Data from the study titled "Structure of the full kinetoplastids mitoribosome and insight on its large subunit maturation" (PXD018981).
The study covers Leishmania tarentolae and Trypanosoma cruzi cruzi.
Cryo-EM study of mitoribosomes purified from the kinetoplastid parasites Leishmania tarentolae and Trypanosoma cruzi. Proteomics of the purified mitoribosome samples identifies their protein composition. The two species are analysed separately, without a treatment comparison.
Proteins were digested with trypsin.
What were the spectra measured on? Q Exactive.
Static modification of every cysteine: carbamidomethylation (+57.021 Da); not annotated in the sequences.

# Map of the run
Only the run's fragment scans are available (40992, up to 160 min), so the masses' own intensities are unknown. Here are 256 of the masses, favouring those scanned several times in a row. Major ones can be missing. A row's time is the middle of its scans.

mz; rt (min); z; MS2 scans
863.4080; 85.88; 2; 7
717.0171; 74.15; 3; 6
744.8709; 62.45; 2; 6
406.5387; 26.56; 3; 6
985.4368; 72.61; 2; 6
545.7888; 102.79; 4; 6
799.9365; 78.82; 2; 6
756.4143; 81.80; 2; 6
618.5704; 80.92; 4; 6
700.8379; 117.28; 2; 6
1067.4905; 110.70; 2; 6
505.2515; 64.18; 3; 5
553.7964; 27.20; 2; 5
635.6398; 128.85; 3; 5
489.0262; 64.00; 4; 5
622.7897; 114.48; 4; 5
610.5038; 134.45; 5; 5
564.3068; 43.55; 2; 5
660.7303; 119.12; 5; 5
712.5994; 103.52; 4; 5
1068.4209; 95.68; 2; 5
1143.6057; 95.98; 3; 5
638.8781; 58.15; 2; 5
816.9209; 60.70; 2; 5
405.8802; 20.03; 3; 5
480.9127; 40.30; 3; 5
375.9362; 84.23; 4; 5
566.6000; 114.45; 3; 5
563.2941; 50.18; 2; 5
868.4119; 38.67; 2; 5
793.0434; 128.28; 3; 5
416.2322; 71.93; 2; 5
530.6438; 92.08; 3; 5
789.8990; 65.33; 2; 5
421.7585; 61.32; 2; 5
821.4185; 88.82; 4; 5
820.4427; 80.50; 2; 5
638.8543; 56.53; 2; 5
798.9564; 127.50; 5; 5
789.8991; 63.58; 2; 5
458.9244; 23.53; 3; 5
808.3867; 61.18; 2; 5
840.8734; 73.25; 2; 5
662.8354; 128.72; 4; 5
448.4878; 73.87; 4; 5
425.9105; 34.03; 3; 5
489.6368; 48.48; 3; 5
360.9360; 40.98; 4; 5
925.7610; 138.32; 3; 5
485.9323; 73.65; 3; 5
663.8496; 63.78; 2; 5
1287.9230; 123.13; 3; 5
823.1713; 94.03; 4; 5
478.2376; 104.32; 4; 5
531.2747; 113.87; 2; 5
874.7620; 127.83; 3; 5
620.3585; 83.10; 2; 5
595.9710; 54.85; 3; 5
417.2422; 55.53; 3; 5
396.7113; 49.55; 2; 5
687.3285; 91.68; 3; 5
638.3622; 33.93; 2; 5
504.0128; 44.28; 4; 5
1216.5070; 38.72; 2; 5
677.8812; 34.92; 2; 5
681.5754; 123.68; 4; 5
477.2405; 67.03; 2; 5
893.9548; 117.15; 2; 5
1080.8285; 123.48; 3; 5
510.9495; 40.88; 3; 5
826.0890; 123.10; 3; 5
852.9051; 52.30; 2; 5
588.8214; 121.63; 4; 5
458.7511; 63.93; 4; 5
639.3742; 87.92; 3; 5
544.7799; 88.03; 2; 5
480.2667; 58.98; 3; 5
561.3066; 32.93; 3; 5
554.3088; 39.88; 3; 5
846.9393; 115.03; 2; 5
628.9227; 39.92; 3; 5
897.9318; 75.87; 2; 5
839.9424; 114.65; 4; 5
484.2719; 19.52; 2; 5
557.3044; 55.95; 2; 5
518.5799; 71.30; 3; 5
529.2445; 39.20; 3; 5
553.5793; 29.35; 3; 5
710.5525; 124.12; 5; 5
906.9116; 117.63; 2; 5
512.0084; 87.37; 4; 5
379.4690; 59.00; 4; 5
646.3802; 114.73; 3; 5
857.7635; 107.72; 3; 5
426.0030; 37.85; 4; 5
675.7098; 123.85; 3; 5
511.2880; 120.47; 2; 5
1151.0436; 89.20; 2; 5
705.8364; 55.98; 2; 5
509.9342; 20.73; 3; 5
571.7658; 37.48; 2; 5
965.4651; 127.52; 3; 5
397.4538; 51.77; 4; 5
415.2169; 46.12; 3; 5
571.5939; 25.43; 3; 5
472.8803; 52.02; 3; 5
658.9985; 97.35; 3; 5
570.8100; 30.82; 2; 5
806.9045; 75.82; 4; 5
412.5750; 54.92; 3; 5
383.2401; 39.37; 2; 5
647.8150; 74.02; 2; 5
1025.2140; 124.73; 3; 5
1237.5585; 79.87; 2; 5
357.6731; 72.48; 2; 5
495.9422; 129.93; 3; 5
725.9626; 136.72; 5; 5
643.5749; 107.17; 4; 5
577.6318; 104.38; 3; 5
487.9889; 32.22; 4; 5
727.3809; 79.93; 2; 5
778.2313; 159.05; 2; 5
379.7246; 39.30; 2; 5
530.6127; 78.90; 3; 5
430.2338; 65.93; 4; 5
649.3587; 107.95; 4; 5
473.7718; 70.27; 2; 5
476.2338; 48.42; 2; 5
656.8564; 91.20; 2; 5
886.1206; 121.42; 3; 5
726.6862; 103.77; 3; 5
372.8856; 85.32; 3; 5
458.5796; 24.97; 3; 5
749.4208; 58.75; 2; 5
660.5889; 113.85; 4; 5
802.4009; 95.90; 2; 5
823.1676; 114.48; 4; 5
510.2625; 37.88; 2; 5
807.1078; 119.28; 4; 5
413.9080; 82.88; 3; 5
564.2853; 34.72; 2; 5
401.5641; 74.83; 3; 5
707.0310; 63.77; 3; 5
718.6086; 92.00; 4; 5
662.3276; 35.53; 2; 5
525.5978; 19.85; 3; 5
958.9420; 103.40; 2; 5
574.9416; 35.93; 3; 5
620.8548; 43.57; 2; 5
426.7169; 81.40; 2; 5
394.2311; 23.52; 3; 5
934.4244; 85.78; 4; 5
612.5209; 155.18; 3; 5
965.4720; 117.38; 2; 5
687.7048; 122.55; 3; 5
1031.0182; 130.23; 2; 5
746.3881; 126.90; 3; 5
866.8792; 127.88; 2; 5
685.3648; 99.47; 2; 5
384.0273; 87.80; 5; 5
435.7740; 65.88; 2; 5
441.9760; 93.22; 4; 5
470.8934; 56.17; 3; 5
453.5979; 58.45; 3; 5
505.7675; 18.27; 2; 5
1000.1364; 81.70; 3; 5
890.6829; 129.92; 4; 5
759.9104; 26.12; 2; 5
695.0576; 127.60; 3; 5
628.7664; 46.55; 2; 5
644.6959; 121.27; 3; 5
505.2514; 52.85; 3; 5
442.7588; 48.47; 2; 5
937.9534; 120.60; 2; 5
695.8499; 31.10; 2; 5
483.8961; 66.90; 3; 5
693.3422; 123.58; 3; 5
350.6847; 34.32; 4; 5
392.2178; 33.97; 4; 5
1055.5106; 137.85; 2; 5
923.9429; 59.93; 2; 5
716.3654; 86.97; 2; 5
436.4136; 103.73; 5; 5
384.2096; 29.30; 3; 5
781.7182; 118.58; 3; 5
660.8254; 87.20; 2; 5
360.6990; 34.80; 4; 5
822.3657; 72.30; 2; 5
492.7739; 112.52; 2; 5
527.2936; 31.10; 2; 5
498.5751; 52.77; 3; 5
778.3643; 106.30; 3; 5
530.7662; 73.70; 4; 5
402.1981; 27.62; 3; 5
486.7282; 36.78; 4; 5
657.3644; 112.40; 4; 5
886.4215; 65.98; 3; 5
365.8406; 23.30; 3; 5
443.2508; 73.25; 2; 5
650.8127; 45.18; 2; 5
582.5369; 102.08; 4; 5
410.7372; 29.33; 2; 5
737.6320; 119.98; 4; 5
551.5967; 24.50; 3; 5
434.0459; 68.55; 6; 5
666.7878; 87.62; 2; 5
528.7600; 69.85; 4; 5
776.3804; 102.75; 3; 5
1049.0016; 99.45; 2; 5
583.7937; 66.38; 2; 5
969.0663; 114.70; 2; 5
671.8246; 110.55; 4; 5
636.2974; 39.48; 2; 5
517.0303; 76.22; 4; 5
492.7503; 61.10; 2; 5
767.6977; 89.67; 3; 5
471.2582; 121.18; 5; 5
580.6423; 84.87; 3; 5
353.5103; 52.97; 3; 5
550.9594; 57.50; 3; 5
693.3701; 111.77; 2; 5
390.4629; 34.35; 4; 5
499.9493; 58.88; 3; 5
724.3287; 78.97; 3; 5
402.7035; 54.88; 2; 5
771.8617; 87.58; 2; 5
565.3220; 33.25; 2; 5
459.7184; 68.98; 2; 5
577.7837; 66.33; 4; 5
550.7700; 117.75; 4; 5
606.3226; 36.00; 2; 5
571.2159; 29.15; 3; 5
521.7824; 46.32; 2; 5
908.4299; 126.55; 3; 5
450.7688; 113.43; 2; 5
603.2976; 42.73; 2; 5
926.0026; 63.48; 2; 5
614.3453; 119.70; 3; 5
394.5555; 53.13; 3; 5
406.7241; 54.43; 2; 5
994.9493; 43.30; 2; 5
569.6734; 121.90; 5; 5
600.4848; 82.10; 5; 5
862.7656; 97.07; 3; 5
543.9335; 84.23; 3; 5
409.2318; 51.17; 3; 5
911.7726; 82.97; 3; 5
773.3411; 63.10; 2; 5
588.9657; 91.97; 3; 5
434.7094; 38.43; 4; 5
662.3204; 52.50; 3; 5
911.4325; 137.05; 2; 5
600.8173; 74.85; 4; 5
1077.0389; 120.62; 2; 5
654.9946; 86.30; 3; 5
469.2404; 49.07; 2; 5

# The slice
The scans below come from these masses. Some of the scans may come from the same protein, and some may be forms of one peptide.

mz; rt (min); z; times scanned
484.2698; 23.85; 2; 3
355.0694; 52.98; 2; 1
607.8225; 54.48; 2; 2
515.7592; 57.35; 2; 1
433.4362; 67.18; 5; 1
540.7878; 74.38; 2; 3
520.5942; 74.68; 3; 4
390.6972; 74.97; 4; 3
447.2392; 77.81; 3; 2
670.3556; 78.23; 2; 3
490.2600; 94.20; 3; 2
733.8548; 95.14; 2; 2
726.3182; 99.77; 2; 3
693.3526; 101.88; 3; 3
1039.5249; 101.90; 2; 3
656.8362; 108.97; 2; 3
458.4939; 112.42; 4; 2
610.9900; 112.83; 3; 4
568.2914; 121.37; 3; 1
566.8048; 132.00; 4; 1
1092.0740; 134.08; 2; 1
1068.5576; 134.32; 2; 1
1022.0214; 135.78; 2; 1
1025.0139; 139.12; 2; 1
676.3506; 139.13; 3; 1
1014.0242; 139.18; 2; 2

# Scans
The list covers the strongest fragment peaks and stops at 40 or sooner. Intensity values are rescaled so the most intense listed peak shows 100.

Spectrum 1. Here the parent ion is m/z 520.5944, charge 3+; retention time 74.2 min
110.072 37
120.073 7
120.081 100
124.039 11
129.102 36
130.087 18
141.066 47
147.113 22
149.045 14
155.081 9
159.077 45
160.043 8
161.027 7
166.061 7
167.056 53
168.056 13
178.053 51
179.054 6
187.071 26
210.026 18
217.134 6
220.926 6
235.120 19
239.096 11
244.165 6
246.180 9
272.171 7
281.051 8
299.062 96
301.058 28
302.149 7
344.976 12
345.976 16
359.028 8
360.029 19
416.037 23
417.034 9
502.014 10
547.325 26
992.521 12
Annotation: Imm-H 110.072, Imm-F 120.081, y1-H2O+ 129.102, y1-NH3+ 130.087, y1+ 147.113, a2+ 159.077, b2+ 187.071, y2+ 246.180, internal PGF 302.149, y5+ 547.325, y9+ 992.521
Candidate: GEFPHGMKEPGFVK (confidence 90%)

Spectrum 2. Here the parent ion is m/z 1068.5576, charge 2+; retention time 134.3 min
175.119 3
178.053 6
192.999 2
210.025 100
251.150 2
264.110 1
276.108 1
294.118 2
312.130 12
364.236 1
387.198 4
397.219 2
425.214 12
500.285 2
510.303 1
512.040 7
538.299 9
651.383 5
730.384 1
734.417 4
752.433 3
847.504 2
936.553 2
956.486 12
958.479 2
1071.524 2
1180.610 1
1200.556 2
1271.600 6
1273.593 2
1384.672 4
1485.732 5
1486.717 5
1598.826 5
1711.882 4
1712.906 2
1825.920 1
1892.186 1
Annotation: y1+ 175.119, internal HL 251.150, b3-H2O+ 294.118, b3+ 312.130, internal HLL 364.236, y3+ 387.198, a4+ 397.219, b4+ 425.214, y4+ 500.285, a5+ 510.303, b5+ 538.299, b6+ 651.383, y6+ 730.384, b7-H2O+ 734.417, b7+ 752.433, b8-H2O+ 847.504, b9+ 936.553, y8+ 956.486, y9+ 1071.524, b11+ 1180.610, y10+ 1200.556, y11+ 1271.600, y12+ 1384.672, y13+ 1485.732, y14+ 1598.826, y15+ 1711.882
Candidate: SSHLLLTLAEDPEMVLPDR (confidence 50%); SSHLILTLAEDPEMVLPDR (confidence 50%)
These differ only by I and L, which have the same mass.

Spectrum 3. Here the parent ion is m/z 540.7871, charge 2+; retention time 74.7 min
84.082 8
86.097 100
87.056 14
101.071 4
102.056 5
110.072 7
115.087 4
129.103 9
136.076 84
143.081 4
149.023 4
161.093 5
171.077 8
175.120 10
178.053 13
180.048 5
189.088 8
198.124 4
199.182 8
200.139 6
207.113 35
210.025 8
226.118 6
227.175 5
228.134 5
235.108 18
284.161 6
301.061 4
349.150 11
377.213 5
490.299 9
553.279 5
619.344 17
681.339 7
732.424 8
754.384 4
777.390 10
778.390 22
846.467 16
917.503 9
Annotation: Imm-L/I 86.097, Imm-N 87.056, Imm-E 102.056, Imm-Y 136.076, y1+ 175.120, internal NL-CO 200.139, a2+ 207.113, internal NL 228.134, b2+ 235.108, b3+ 349.150, y3+ 377.213, y4+ 490.299, y5+ 619.344, y6+ 732.424, y7+ 846.467, y8+ 917.503
Candidate: YANLELTTR (confidence 99%)

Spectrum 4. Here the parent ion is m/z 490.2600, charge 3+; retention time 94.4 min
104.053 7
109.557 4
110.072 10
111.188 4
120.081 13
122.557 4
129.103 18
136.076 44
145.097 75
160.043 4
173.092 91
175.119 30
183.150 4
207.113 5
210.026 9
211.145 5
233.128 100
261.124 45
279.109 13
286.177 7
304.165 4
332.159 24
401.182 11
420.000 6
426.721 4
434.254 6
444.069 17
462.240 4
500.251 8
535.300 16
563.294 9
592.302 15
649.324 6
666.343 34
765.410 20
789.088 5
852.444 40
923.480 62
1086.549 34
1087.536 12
Annotation: Imm-M 104.053, Imm-Y 136.076, a2+ 145.097, b2+ 173.092, y1+ 175.119, internal IP-CO 183.150, internal IP 211.145, internal PY-CO 233.128, internal PY 261.124, b3+ 286.177, internal PYA 332.159, y7++ 426.721, y3+ 434.254, y8++ 462.240, y4+ 535.300, y10++ 592.302, y5+ 666.343, y6+ 765.410, y7+ 852.444, y8+ 923.480, y9+ 1086.549
Candidate: TAIPYASVMTMKR (confidence 99%)

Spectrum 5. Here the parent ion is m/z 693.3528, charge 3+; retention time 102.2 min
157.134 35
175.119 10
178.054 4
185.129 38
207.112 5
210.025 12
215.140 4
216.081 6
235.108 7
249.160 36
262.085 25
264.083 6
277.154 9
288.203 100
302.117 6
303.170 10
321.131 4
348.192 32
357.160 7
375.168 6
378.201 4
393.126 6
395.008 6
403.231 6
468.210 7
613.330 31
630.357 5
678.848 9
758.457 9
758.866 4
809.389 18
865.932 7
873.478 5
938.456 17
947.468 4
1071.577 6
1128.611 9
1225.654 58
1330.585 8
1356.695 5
Annotation: a2+ 157.134, y1+ 175.119, b2+ 185.129, internal AY-CO 207.112, internal IT 215.140, internal AY 235.108, internal YI-CO 249.160, internal TC 262.085, internal YI 277.154, y2+ 288.203, b3+ 348.192, internal ITC-H2O 357.160, internal ITC 375.168, internal YIT 378.201, internal TCM 393.126, y3+ 403.231, internal PGPTD 468.210, y11++ 613.330, y5+ 630.357, y12++ 678.848, y6+ 758.457, y13++ 758.866, y14++ 809.389, y15++ 865.932, y7+ 873.478, y16-H2O++ 938.456, y16++ 947.468, y9+ 1071.577, y10+ 1128.611, y11+ 1225.654, y12+ 1356.695
Candidate: IAYITCMPGPTDKQVDIR (confidence 99%)

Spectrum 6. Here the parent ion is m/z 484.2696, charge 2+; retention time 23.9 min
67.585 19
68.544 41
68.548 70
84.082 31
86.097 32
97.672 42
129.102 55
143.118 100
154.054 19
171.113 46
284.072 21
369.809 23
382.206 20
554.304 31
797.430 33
Annotation: Imm-K-NH3 84.082, Imm-L/I 86.097, a2+ 143.118, b2+ 171.113, y4+ 554.304, y6+ 797.430
Candidate: GLDKEHLR (confidence 90%)

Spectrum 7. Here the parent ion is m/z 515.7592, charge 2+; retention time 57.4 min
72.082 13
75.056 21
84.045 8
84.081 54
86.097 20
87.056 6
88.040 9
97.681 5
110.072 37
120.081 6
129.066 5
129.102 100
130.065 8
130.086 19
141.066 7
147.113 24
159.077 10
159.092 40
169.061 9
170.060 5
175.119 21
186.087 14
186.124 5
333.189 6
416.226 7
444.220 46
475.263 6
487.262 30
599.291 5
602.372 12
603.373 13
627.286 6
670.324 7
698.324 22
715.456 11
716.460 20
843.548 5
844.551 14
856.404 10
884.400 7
Annotation: Imm-K-NH3 84.081, y1-H2O+ 129.102, y1-NH3+ 130.086, y1+ 147.113, Imm-W 159.092, y2+ 333.189, a5+ 599.291, b5+ 627.286, a6+ 670.324, b6+ 698.324, a7+ 856.404, b7+ 884.400
Candidate: SRGYYAWK (confidence 90%)

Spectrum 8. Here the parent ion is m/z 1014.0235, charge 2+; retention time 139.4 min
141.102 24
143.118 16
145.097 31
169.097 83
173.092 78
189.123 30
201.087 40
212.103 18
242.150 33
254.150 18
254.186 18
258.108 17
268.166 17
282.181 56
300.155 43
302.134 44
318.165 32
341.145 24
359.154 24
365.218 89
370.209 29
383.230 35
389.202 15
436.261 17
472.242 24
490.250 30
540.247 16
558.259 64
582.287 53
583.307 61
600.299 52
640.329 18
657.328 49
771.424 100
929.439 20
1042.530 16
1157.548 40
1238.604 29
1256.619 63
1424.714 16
Annotation: internal PA-CO 141.102, internal TA-CO 145.097, internal PA 169.097, internal TA 173.092, y2+ 189.123, internal AE 201.087, b3+ 242.150, internal AEG 258.108, internal VPA 268.166, internal PAI 282.181, y3-H2O+ 300.155, internal TAE 302.134, y3+ 318.165, internal QTE-H2O 341.145, internal QTE 359.154, b4+ 370.209, internal PAIT 383.230, y4+ 389.202, y5-H2O+ 472.242, y5+ 490.250, internal PTMLD 558.259, b6-H2O+ 582.287, internal PAITAE 583.307, b6+ 600.299, internal PTMLDV 657.328, y8+ 771.424, b9+ 929.439, b10+ 1042.530, b11+ 1157.548, b12-H2O+ 1238.604, b12+ 1256.619, b14+ 1424.714
Candidate: AGLQTEPTMLDVPAITAEGI (confidence 99%)

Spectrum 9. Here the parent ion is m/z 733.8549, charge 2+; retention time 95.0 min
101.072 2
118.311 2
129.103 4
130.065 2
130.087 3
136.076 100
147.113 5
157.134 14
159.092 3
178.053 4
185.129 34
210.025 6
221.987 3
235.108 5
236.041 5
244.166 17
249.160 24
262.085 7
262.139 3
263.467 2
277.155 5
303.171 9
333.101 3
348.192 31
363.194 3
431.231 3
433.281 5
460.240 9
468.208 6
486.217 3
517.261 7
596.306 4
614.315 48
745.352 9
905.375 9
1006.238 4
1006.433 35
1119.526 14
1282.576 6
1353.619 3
Relative to scan 5, this peptide measures about 611.34 Da lighter. The peaks in common include that scan's b2+ and b3+. Moved by the same mass: that scan's y6+ to 147.113 (y1+ here), y7+ to 262.139 (y2+ here), y9+ to 460.240 (y4+ here), y10+ to 517.261 (y5+ here), y11+ to 614.315 (y6+ here).
Annotation: y1-H2O+ 129.103, y1-NH3+ 130.087, Imm-Y 136.076, y1+ 147.113, a2+ 157.134, b2+ 185.129, internal AY 235.108, internal YI-CO 249.160, internal TC 262.085, y2+ 262.139, internal YI 277.155, b3+ 348.192, y4+ 460.240, internal PGPTD 468.208, y5+ 517.261, y6-H2O+ 596.306, y6+ 614.315, y7+ 745.352, y8+ 905.375, y9+ 1006.433, y10+ 1119.526, y11+ 1282.576, y12+ 1353.619
Candidate: IAYITCMPGPTDK (confidence 99%)

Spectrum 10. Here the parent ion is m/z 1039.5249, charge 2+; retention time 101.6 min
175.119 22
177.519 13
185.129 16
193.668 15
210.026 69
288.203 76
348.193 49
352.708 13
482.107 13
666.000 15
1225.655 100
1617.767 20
The same neutral mass as scan 5, in a different charge state. Recurring here: scan 5's b2+, b3+, y1+, y2+ and y11+.
Annotation: y1+ 175.119, b2+ 185.129, y2+ 288.203, b3+ 348.193, y11+ 1225.655, y14+ 1617.767
Candidate: IAYITCMPGPTDKQVDIR (confidence 90%)

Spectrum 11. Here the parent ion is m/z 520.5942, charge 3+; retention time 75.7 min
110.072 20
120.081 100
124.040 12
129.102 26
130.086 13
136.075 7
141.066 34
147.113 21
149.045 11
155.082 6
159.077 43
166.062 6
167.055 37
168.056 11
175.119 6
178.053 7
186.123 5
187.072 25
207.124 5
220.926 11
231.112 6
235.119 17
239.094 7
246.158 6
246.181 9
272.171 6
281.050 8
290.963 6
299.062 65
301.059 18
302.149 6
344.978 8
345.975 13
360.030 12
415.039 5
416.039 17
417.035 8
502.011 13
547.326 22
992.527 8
Same precursor as scan 1. The peaks in common include that scan's b2+, y1+, y2+, y5+ and y9+.
Annotation: Imm-H 110.072, Imm-F 120.081, y1-H2O+ 129.102, y1-NH3+ 130.086, y1+ 147.113, a2+ 159.077, b2+ 187.072, y2+ 246.181, internal PGF 302.149, y5+ 547.326, y9+ 992.527
Candidate: GEFPHGMKEPGFVK (confidence 90%)

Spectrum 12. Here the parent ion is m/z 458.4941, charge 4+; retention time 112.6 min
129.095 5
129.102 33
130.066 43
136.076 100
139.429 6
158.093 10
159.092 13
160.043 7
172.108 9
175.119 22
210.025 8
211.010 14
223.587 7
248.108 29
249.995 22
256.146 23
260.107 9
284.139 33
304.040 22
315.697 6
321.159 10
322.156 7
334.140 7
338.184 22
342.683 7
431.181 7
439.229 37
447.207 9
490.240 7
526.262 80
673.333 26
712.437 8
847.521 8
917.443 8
Annotation: Imm-Y 136.076, y1-NH3+ 158.093, Imm-W 159.092, y1+ 175.119, internal PW-CO 256.146, internal PW 284.139, y2-NH3+ 321.159, y2+ 338.184, y3+ 439.229, internal PWY 447.207, y4+ 526.262, y5+ 673.333, b6+ 712.437
Candidate: KLDKNIPWYFSTYR (confidence 90%)

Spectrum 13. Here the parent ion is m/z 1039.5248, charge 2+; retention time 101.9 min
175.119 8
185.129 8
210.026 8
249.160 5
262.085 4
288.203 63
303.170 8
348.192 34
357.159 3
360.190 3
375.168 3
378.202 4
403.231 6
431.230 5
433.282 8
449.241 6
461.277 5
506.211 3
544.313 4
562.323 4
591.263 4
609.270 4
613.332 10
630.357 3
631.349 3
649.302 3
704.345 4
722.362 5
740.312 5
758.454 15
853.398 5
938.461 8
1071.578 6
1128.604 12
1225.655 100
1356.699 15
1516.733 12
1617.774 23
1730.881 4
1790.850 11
The same precursor as scan 10 and at about the same time. The peaks in common include that scan's b2+, b3+, y1+, y2+, y11+ and y14+.
Annotation: y1+ 175.119, b2+ 185.129, internal TC 262.085, y2+ 288.203, b3+ 348.192, internal ITC-H2O 357.159, internal YIT-H2O 360.190, internal ITC 375.168, internal YIT 378.202, y3+ 403.231, a4+ 433.282, internal AYIT 449.241, b4+ 461.277, internal ITCM 506.211, b5-H2O+ 544.313, b5+ 562.323, y11++ 613.332, y5+ 630.357, b6-H2O+ 704.345, b6+ 722.362, y6+ 758.454, b7+ 853.398, y16-H2O++ 938.461, y9+ 1071.578, y10+ 1128.604, y11+ 1225.655, y12+ 1356.699, y13+ 1516.733, y14+ 1617.774, b16+ 1790.850
Candidate: IAYITCMPGPTDKQVDIR (confidence 99%)

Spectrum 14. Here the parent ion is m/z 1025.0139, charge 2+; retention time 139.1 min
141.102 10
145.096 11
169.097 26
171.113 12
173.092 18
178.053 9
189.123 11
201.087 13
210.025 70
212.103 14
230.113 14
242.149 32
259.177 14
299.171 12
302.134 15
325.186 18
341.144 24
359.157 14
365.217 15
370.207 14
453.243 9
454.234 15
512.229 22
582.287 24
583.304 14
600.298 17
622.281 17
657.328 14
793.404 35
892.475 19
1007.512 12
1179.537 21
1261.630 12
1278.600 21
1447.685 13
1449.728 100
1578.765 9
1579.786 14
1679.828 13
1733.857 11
Annotation: internal PA-CO 141.102, internal TA-CO 145.096, internal PA 169.097, y2-H2O+ 171.113, internal TA 173.092, y2+ 189.123, internal QT-H2O 212.103, internal QT 230.113, b3+ 242.149, internal GLQ 299.171, internal QTE-H2O 341.144, internal QTE 359.157, b4+ 370.207, b5-H2O+ 453.243, b5-NH3+ 454.234, y5+ 512.229, b6-H2O+ 582.287, b6+ 600.298, internal PTMLDV 657.328, y8+ 793.404, y9+ 892.475, y10+ 1007.512, y14+ 1449.728, y15+ 1578.765, y16+ 1679.828
Candidate: AGLQTEPTMLDVPAITAEGI, carrying a sodium ion in place of a proton (+21.982 Da) at an undetermined site (confidence 40%)

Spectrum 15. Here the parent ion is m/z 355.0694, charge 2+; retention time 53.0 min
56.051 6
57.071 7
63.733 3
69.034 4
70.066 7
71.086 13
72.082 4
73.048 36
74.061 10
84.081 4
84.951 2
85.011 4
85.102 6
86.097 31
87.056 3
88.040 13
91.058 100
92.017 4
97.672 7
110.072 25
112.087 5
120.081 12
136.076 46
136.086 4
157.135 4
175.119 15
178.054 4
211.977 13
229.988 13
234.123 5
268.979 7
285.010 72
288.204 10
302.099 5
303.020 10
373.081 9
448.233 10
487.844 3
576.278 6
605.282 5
Annotation: no assignments
Candidate: unknown

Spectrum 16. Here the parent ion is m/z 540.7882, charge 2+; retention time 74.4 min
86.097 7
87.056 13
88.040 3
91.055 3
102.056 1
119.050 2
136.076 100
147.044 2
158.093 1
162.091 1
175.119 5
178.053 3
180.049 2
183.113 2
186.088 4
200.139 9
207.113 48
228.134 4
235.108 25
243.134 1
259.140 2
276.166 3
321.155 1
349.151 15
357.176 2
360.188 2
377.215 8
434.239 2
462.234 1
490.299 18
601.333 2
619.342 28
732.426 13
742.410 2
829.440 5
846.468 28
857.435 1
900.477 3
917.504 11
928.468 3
Same precursor as scan 3 and at about the same time. Shared peaks include scan 3's b3+, y1+, y3+, y4+, y5+, y6+, y7+ and y8+.
Annotation: Imm-L/I 86.097, Imm-N 87.056, Imm-E 102.056, Imm-Y 136.076, y1-NH3+ 158.093, y1+ 175.119, internal AN 186.088, internal NL-CO 200.139, a2+ 207.113, internal NL 228.134, b2+ 235.108, internal LE 243.134, y2-NH3+ 259.140, y2+ 276.166, a3+ 321.155, b3+ 349.151, internal NLE 357.176, y3-NH3+ 360.188, y3+ 377.215, a4+ 434.239, b4+ 462.234, y4+ 490.299, y5-H2O+ 601.333, y5+ 619.342, y6+ 732.426, y7-NH3+ 829.440, y7+ 846.468, y8-NH3+ 900.477, y8+ 917.504
Candidate: YANLELTTR (confidence 99%)

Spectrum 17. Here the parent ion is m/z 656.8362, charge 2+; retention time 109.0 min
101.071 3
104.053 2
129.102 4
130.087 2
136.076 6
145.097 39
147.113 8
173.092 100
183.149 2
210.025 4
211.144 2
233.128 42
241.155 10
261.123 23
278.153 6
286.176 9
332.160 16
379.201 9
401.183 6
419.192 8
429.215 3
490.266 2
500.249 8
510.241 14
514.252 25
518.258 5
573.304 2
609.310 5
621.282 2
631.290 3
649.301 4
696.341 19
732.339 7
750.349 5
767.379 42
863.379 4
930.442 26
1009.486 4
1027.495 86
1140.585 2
Against scan 4, this peptide measures about 156.10 Da lighter. The peaks in common include scan 4's b2+ and b3+. Shifted by that mass: scan 4's y3+ to 278.153 (y2+ here), y4+ to 379.201 (y3+ here), y5+ to 510.241 (y4+ here), y6+ to 609.310 (y5+ here), y7+ to 696.341 (y6+ here).
Annotation: Imm-M 104.053, y1-H2O+ 129.102, y1-NH3+ 130.087, Imm-Y 136.076, a2+ 145.097, y1+ 147.113, b2+ 173.092, internal IP-CO 183.149, internal IP 211.144, y2-NH3+ 261.123, y2+ 278.153, b3+ 286.176, internal PYA 332.160, y3+ 379.201, internal PYAS 419.192, y4+ 510.241, y9++ 514.252, internal PYASV 518.258, y5+ 609.310, internal PYASVM 649.301, y6+ 696.341, y7-NH3+ 750.349, y7+ 767.379, y8+ 930.442, y9-H2O+ 1009.486, y9+ 1027.495, y10+ 1140.585
Candidate: TAIPYASVMTMK (confidence 99%)

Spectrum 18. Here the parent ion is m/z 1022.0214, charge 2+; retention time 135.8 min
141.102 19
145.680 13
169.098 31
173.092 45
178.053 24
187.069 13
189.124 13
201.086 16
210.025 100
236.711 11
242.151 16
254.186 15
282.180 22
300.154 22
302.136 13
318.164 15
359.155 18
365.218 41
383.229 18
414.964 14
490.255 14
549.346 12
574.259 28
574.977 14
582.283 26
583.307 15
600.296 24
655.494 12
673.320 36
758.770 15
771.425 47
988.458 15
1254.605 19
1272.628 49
Compared with scan 8, the neutral mass is about 16.00 Da heavier. The peaks in common include that scan's b3+, b6+, y2+, y3+, y5+ and y8+. Moved by the same mass: scan 8's b12+ to 1272.628.
Annotation: y2+ 189.124, b3+ 242.151, internal PAI 282.180, y3-H2O+ 300.154, internal TAE 302.136, y3+ 318.164, internal QTE 359.155, internal PAIT 383.229, y5+ 490.255, internal PTM[+15.9949]LD 574.259, b6-H2O+ 582.283, internal PAITAE 583.307, b6+ 600.296, internal PTM[+15.9949]LDV 673.320, y8+ 771.425, b12-H2O+ 1254.605, b12+ 1272.628
Candidate: AGLQTEPTM[+15.9949]LDVPAITAEGI (confidence 90%)

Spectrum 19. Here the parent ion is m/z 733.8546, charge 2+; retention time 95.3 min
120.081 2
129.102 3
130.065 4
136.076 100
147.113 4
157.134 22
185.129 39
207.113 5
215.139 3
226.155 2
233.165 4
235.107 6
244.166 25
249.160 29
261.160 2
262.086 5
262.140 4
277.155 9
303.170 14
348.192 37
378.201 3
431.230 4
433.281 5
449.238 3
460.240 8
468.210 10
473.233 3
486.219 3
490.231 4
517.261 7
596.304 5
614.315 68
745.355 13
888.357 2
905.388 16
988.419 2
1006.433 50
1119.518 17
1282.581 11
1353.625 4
The same precursor as scan 9 and at about the same time. The peaks in common include scan 9's y5+, y6+, y7+, y8+, y9+, y10+, y11+ and y12+.
Annotation: y1-H2O+ 129.102, Imm-Y 136.076, y1+ 147.113, a2+ 157.134, b2+ 185.129, internal AY-CO 207.113, internal IT 215.139, internal AY 235.107, internal YI-CO 249.160, internal TC 262.086, y2+ 262.140, internal YI 277.155, b3+ 348.192, internal YIT 378.201, internal AYIT 449.238, y4+ 460.240, internal PGPTD 468.210, y5+ 517.261, y6-H2O+ 596.304, y6+ 614.315, y7+ 745.355, y8-NH3+ 888.357, y8+ 905.388, y9-H2O+ 988.419, y9+ 1006.433, y10+ 1119.518, y11+ 1282.581, y12+ 1353.625
Candidate: IAYITCMPGPTDK (confidence 99%)

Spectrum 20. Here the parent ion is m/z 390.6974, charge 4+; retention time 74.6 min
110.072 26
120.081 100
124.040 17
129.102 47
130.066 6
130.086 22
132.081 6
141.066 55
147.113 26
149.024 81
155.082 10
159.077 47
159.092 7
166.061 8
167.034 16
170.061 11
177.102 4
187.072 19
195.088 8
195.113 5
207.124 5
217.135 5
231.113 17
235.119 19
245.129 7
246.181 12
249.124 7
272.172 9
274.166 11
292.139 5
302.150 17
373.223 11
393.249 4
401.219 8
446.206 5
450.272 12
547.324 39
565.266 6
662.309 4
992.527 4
The same neutral mass as scan 11, in a different charge state. Shared peaks include that scan's b2+, y1+, y2+, y5+ and y9+.
Annotation: Imm-H 110.072, Imm-F 120.081, y1-H2O+ 129.102, y1-NH3+ 130.086, y1+ 147.113, internal PG 155.082, a2+ 159.077, b2+ 187.072, internal HG 195.088, internal PH-CO 207.124, internal FP-CO 217.135, internal PH 235.119, internal FP 245.129, y2+ 246.181, y5++ 274.166, internal PHG 292.139, internal PGF 302.150, y3+ 393.249, internal PGFV 401.219, internal GMKE 446.206, y4+ 450.272, y5+ 547.324, y9+ 992.527
Candidate: GEFPHGMKEPGFVK (confidence 99%)

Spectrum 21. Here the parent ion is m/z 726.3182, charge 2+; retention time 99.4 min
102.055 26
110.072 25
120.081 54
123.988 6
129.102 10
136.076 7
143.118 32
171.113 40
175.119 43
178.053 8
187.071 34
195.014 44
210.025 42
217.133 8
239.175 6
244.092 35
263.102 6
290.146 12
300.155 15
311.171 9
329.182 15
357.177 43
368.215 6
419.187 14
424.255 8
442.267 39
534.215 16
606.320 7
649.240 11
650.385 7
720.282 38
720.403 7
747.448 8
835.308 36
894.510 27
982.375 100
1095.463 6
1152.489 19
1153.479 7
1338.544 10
Annotation: Imm-E 102.055, Imm-F 120.081, a2+ 143.118, b2+ 171.113, y1+ 175.119, internal GE 187.071, internal GEG 244.092, internal FD 263.102, y2+ 290.146, b3+ 300.155, a4+ 329.182, b4+ 357.177, y3+ 419.187, y4+ 534.215, y5+ 649.240, y6+ 720.282, y7+ 835.308, y8+ 982.375, y9+ 1095.463, y10+ 1152.489, y12+ 1338.544
Candidate: LGEGIFDADDEDR (confidence 99%)

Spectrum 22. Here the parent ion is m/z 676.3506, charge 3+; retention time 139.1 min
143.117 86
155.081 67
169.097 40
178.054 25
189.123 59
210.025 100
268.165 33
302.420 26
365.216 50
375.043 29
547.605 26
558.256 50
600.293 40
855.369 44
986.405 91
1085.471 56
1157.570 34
The same neutral mass as scan 8, at another charge and at about the same time. Recurring here: that scan's b6+, b11+ and y2+.
Annotation: y2+ 189.123, b6+ 600.293, b11+ 1157.570
Candidate: AGLQTEPTMLDVPAITAEGI (confidence 60%)
Apparently also in the isolation window: GPIVMELDCYR, 2+, precursor 676.82. Ions: b2+ 155.081, b3+ 268.165, y6+ 855.369, y7+ 986.405, y8+ 1085.471

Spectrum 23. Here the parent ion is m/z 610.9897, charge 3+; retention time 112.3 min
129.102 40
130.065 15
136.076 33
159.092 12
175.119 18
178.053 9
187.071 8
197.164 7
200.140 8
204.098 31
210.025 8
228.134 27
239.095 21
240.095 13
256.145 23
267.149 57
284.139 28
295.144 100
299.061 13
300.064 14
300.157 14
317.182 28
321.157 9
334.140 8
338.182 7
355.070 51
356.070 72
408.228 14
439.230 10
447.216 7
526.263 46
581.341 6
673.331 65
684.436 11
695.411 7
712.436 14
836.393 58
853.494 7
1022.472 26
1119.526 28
The same neutral mass as scan 12, at another charge and at about the same time. Recurring here: scan 12's b6+, y1+, y2+, y3+, y4+ and y5+.
Annotation: Imm-Y 136.076, Imm-W 159.092, y1+ 175.119, y2-NH3+ 321.157, y2+ 338.182, y3+ 439.230, y4+ 526.263, b5-H2O+ 581.341, y5+ 673.331, a6+ 684.436, b6-NH3+ 695.411, b6+ 712.436, y6+ 836.393, y7+ 1022.472, y8+ 1119.526
Candidate: KLDKNIPWYFSTYR (confidence 99%)

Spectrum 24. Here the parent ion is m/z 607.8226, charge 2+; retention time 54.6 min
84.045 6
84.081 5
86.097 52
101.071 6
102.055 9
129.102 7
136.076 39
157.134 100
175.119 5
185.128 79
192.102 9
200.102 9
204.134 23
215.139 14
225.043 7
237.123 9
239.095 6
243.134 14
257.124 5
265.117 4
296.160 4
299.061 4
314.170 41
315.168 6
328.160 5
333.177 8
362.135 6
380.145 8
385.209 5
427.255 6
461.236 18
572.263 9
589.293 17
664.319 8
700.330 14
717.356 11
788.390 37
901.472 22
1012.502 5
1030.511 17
Annotation: Imm-E-H2O 84.045, Imm-K-NH3 84.081, Imm-L/I 86.097, Imm-Q 101.071, Imm-E 102.055, y1-H2O+ 129.102, a2+ 157.134, b2+ 185.128, internal AQ 200.102, y2+ 204.134, internal LE-CO 215.139, internal LE 243.134, internal QQ 257.124, b3-H2O+ 296.160, b3+ 314.170, y3-H2O+ 315.168, internal AQQ 328.160, y3+ 333.177, b4+ 427.255, y5+ 461.236, y6-NH3+ 572.263, y6+ 589.293, y7-NH3+ 700.330, y7+ 717.356, y8+ 788.390, y9+ 901.472, y10-H2O+ 1012.502, y10+ 1030.511
Candidate: ALELAQQGAEGK (confidence 99%)

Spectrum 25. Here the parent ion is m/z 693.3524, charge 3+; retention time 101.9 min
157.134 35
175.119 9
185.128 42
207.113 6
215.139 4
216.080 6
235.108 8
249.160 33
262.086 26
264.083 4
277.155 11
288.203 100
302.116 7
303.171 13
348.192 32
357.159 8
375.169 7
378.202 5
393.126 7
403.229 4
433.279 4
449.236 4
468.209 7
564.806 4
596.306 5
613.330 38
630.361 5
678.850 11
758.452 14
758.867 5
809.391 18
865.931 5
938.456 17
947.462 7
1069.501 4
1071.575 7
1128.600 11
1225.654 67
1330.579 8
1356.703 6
Same neutral mass as scan 10, in a different charge state and at about the same time. Shared peaks include scan 10's b2+, b3+, y1+, y2+ and y11+.
Annotation: a2+ 157.134, y1+ 175.119, b2+ 185.128, internal AY-CO 207.113, internal IT 215.139, internal AY 235.108, internal YI-CO 249.160, internal TC 262.086, internal YI 277.155, y2+ 288.203, b3+ 348.192, internal ITC-H2O 357.159, internal ITC 375.169, internal YIT 378.202, internal TCM 393.126, y3+ 403.229, internal AYIT 449.236, internal PGPTD 468.209, y10++ 564.806, internal PGPTDK 596.306, y11++ 613.330, y5+ 630.361, y12++ 678.850, y6+ 758.452, y13++ 758.867, y14++ 809.391, y15++ 865.931, y16-H2O++ 938.456, y16++ 947.462, y9+ 1071.575, y10+ 1128.600, y11+ 1225.654, y12+ 1356.703
Candidate: IAYITCMPGPTDKQVDIR (confidence 99%)

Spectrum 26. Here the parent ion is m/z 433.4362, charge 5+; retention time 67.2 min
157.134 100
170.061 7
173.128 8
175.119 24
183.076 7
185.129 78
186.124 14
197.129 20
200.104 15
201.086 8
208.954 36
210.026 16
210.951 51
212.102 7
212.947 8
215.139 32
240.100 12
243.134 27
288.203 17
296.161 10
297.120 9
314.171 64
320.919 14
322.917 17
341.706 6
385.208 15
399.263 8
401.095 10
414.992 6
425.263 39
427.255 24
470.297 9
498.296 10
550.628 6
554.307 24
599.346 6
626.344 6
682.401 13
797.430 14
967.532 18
Relative to scan 24, this peptide measures about 948.51 Da heavier. The peaks in common include that scan's b2+, b3+ and b4+.
Annotation: a2+ 157.134, y1+ 175.119, internal AE-H2O 183.076, b2+ 185.129, internal GK 186.124, internal AQ 200.104, internal AE 201.086, internal LE-CO 215.139, internal LE 243.134, y2+ 288.203, b3-H2O+ 296.161, b3+ 314.171, y5++ 341.706, a4+ 399.263, y3+ 425.263, b4+ 427.255, a5+ 470.297, b5+ 498.296, y4+ 554.307, y5+ 682.401, y6+ 797.430, y8+ 967.532
Candidate: ALELAQQGAEGKGLDKEHLR (confidence 99%)

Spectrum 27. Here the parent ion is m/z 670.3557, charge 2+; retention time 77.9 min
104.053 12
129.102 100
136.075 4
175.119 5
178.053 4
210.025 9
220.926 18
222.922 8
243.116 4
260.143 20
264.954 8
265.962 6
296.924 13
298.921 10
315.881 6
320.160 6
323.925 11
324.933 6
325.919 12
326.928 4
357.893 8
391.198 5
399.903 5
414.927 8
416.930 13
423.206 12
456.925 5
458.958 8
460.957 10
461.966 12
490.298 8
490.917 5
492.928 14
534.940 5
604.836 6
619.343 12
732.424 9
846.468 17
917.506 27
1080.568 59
Against scan 16, the neutral mass is about 259.13 Da heavier. Recurring here: scan 16's y1+, y4+, y5+, y6+, y7+ and y8+.
Annotation: Imm-M 104.053, Imm-Y 136.075, y1+ 175.119, b2-NH3+ 243.116, b2+ 260.143, b3+ 423.206, y4+ 490.298, y10++ 604.836, y5+ 619.343, y6+ 732.424, y7+ 846.468, y8+ 917.506, y9+ 1080.568
Candidate: MKYANLELTTR (confidence 99%)

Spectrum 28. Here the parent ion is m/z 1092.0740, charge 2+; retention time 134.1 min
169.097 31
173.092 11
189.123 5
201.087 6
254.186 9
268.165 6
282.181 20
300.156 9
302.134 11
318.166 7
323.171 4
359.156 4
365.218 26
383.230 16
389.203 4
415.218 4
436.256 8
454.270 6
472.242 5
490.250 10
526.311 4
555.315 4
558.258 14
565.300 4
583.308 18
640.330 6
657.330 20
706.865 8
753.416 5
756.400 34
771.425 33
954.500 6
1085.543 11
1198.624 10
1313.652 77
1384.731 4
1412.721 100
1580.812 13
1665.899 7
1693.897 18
Compared with scan 8, the neutral mass is about 156.10 Da heavier. The peaks in common include scan 8's y2+, y3+, y4+, y5+ and y8+. Moved by the same mass: that scan's b4+ to 526.311 (b5+ here), b6+ to 756.400 (b7+ here), b9+ to 1085.543 (b10+ here), b10+ to 1198.624 (b11+ here), b11+ to 1313.652 (b12+ here).
Annotation: internal PA 169.097, internal TA 173.092, y2+ 189.123, internal AE 201.087, internal VPA 268.165, internal PAI 282.181, y3-H2O+ 300.156, internal TAE 302.134, y3+ 318.166, internal QTE 359.156, internal PAIT 383.230, y4+ 389.203, internal ITAE 415.218, y5-H2O+ 472.242, y5+ 490.250, b5+ 526.311, internal PTMLD 558.258, internal PAITAE 583.308, b12++ 657.330, b13++ 706.865, y8-H2O+ 753.416, b7+ 756.400, y8+ 771.425, b9+ 954.500, b10+ 1085.543, b11+ 1198.624, b12+ 1313.652, a13+ 1384.731, b13+ 1412.721, b15+ 1580.812, a16+ 1665.899, b16+ 1693.897
Candidate: RAGLQTEPTMLDVPAITAEGI (confidence 99%)

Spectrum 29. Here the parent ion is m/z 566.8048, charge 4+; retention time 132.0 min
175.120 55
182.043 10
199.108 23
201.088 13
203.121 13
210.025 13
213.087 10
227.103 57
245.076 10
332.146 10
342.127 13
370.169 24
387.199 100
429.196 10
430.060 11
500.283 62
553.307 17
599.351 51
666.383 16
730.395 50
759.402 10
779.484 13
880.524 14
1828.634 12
Annotation: y1+ 175.120, b2-NH3+ 199.108, internal AE 201.088, internal DP 213.087, internal PE 227.103, internal ED 245.076, internal EDP 342.127, y3-NH3+ 370.169, y3+ 387.199, internal LAED 429.196, y4+ 500.283, b5+ 553.307, y5+ 599.351, b6+ 666.383, y6+ 730.395, b14-NH3++ 759.402, b7+ 779.484, b8+ 880.524
Candidate: KSSHLLLTLAEDPEMVLPDR (confidence 90%)

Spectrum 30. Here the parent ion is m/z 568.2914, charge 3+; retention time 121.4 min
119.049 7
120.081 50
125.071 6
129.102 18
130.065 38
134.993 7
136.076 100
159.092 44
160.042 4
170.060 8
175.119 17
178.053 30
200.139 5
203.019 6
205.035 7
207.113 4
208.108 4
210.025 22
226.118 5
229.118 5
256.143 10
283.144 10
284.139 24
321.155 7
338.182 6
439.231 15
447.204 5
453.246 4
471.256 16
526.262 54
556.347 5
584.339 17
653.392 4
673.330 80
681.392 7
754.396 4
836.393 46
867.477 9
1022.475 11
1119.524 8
Relative to scan 23, this peptide measures about 128.09 Da lighter. The peaks in common include scan 23's y1+, y2+, y3+, y4+, y5+, y6+, y7+ and y8+. Moved by the same mass: scan 23's b6+ to 584.339 (b5+ here).
Annotation: Imm-F 120.081, Imm-Y 136.076, Imm-W 159.092, y1+ 175.119, b2+ 229.118, internal PW-CO 256.143, internal PW 284.139, y2-NH3+ 321.155, y2+ 338.182, y3+ 439.231, internal PWY 447.204, b4-H2O+ 453.246, b4+ 471.256, y4+ 526.262, a5+ 556.347, b5+ 584.339, y5+ 673.330, b6+ 681.392, y6+ 836.393, b7+ 867.477, y7+ 1022.475, y8+ 1119.524
Candidate: LDKNIPWYFSTYR (confidence 99%)

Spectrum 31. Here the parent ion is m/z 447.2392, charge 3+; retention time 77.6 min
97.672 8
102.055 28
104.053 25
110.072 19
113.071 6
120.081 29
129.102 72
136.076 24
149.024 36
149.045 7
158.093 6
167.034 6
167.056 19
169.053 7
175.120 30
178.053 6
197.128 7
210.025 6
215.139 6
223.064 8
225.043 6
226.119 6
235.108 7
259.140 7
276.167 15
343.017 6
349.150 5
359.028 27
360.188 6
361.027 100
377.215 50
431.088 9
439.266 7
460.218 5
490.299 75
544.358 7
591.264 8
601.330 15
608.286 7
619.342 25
The same neutral mass as scan 27, in a different charge state and at about the same time. The peaks in common include that scan's y1+, y4+ and y5+.
Annotation: Imm-E 102.055, Imm-M 104.053, Imm-Y 136.076, y1-NH3+ 158.093, y1+ 175.120, y2-NH3+ 259.140, y2+ 276.167, internal YAN 349.150, y3-NH3+ 360.188, y3+ 377.215, y4+ 490.299, b5-NH3+ 591.264, y5-H2O+ 601.330, b5+ 608.286, y5+ 619.342
Candidate: MKYANLELTTR (confidence 98%)

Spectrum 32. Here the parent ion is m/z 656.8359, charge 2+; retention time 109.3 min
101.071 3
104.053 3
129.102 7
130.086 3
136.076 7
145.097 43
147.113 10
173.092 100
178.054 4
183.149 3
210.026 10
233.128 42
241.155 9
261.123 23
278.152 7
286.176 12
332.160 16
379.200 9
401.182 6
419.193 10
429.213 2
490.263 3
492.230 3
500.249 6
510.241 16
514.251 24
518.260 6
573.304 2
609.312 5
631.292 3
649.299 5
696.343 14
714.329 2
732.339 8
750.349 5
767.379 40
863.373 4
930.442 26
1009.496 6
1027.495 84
The same precursor as scan 17 and at about the same time. Recurring here: that scan's y3+, y4+, y5+, y6+, y7+, y8+, y9+ and y9++.
Annotation: Imm-M 104.053, y1-H2O+ 129.102, y1-NH3+ 130.086, Imm-Y 136.076, a2+ 145.097, y1+ 147.113, b2+ 173.092, internal PY-CO 233.128, internal PY 261.123, y2+ 278.152, b3+ 286.176, internal PYA 332.160, y3+ 379.200, internal PYAS 419.193, y4-H2O+ 492.230, y4+ 510.241, y9++ 514.251, internal PYASV 518.260, y5+ 609.312, internal PYASVM 649.299, y6+ 696.343, y7-NH3+ 750.349, y7+ 767.379, y8+ 930.442, y9+ 1027.495
Candidate: TAIPYASVMTMK (confidence 99%)

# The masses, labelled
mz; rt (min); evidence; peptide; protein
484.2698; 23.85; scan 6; GLDKEHLR; Ribosomal protein L22p/L17e (A0A640KFR6)
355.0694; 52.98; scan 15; unlabelled; -
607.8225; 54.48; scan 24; ALELAQQGAEGK; Ribosomal protein L22p/L17e (A0A640KFR6)
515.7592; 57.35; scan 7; SRGYYAWK; Ribosomal protein L22p/L17e (A0A640KFR6)
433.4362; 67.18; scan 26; ALELAQQGAEGKGLDKEHLR; Ribosomal protein L22p/L17e (A0A640KFR6)
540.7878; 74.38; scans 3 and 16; YANLELTTR; Uncharacterized protein (A0A640KMK1)
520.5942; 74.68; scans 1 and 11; GEFPHGMKEPGFVK; Uncharacterized protein (A0A640KMK1)
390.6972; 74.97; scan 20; GEFPHGMKEPGFVK; Uncharacterized protein (A0A640KMK1)
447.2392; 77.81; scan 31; MKYANLELTTR; Uncharacterized protein (A0A640KMK1)
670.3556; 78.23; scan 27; MKYANLELTTR; Uncharacterized protein (A0A640KMK1)
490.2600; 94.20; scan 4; TAIPYASVMTMKR; Ribosomal protein L22p/L17e (A0A640KFR6)
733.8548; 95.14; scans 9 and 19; IAYITCMPGPTDK; Ribosomal protein L22p/L17e (A0A640KFR6)
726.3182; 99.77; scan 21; LGEGIFDADDEDR; Uncharacterized protein (A0A640KMK1)
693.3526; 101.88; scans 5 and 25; IAYITCMPGPTDKQVDIR; Ribosomal protein L22p/L17e (A0A640KFR6)
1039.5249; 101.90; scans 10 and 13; IAYITCMPGPTDKQVDIR; Ribosomal protein L22p/L17e (A0A640KFR6)
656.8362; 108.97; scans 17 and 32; TAIPYASVMTMK; Ribosomal protein L22p/L17e (A0A640KFR6)
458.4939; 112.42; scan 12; KLDKNIPWYFSTYR; Uncharacterized protein (A0A640KMK1)
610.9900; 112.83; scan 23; KLDKNIPWYFSTYR; Uncharacterized protein (A0A640KMK1)
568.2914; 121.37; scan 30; LDKNIPWYFSTYR; Uncharacterized protein (A0A640KMK1)
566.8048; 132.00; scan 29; KSSHLLLTLAEDPEMVLPDR; Ribosomal protein L22p/L17e (A0A640KFR6)
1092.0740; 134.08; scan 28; RAGLQTEPTMLDVPAITAEGI; Ribosomal protein L22p/L17e (A0A640KFR6)
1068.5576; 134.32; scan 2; SSHLLLTLAEDPEMVLPDR (I or L uncertain); Ribosomal protein L22p/L17e (A0A640KFR6)
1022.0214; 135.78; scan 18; AGLQTEPTM[+15.9949]LDVPAITAEGI; Ribosomal protein L22p/L17e (A0A640KFR6)
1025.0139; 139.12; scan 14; AGLQTEPTMLDVPAITAEGI + a sodium ion in place of a proton (+21.982 Da) (site open) (only a guess); Ribosomal protein L22p/L17e (A0A640KFR6), if the peptide is right
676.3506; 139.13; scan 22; AGLQTEPTMLDVPAITAEGI (uncertain); Ribosomal protein L22p/L17e (A0A640KFR6), if the peptide is right
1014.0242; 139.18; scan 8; AGLQTEPTMLDVPAITAEGI; Ribosomal protein L22p/L17e (A0A640KFR6)

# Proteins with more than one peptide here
- Scans 1, 3, 11, 12, 16, 20, 21, 23, 27, 30 and 31: 6 peptides of Uncharacterized protein (LtaPh_3032700, A0A640KMK1). These scans cover residues 10-48 and 83-95 of its 95 residues.
- Scans 2, 4, 5, 6, 7, 8, 9, 10, 13, 17, 18, 19, 24, 25, 26, 28, 29 and 32: 12 peptides of Ribosomal protein L22p/L17e (LtaPh_2208300, A0A640KFR6). These scans cover residues 179-224 and 227-279 of its 279 residues. Scans 14 and 22 may belong here too.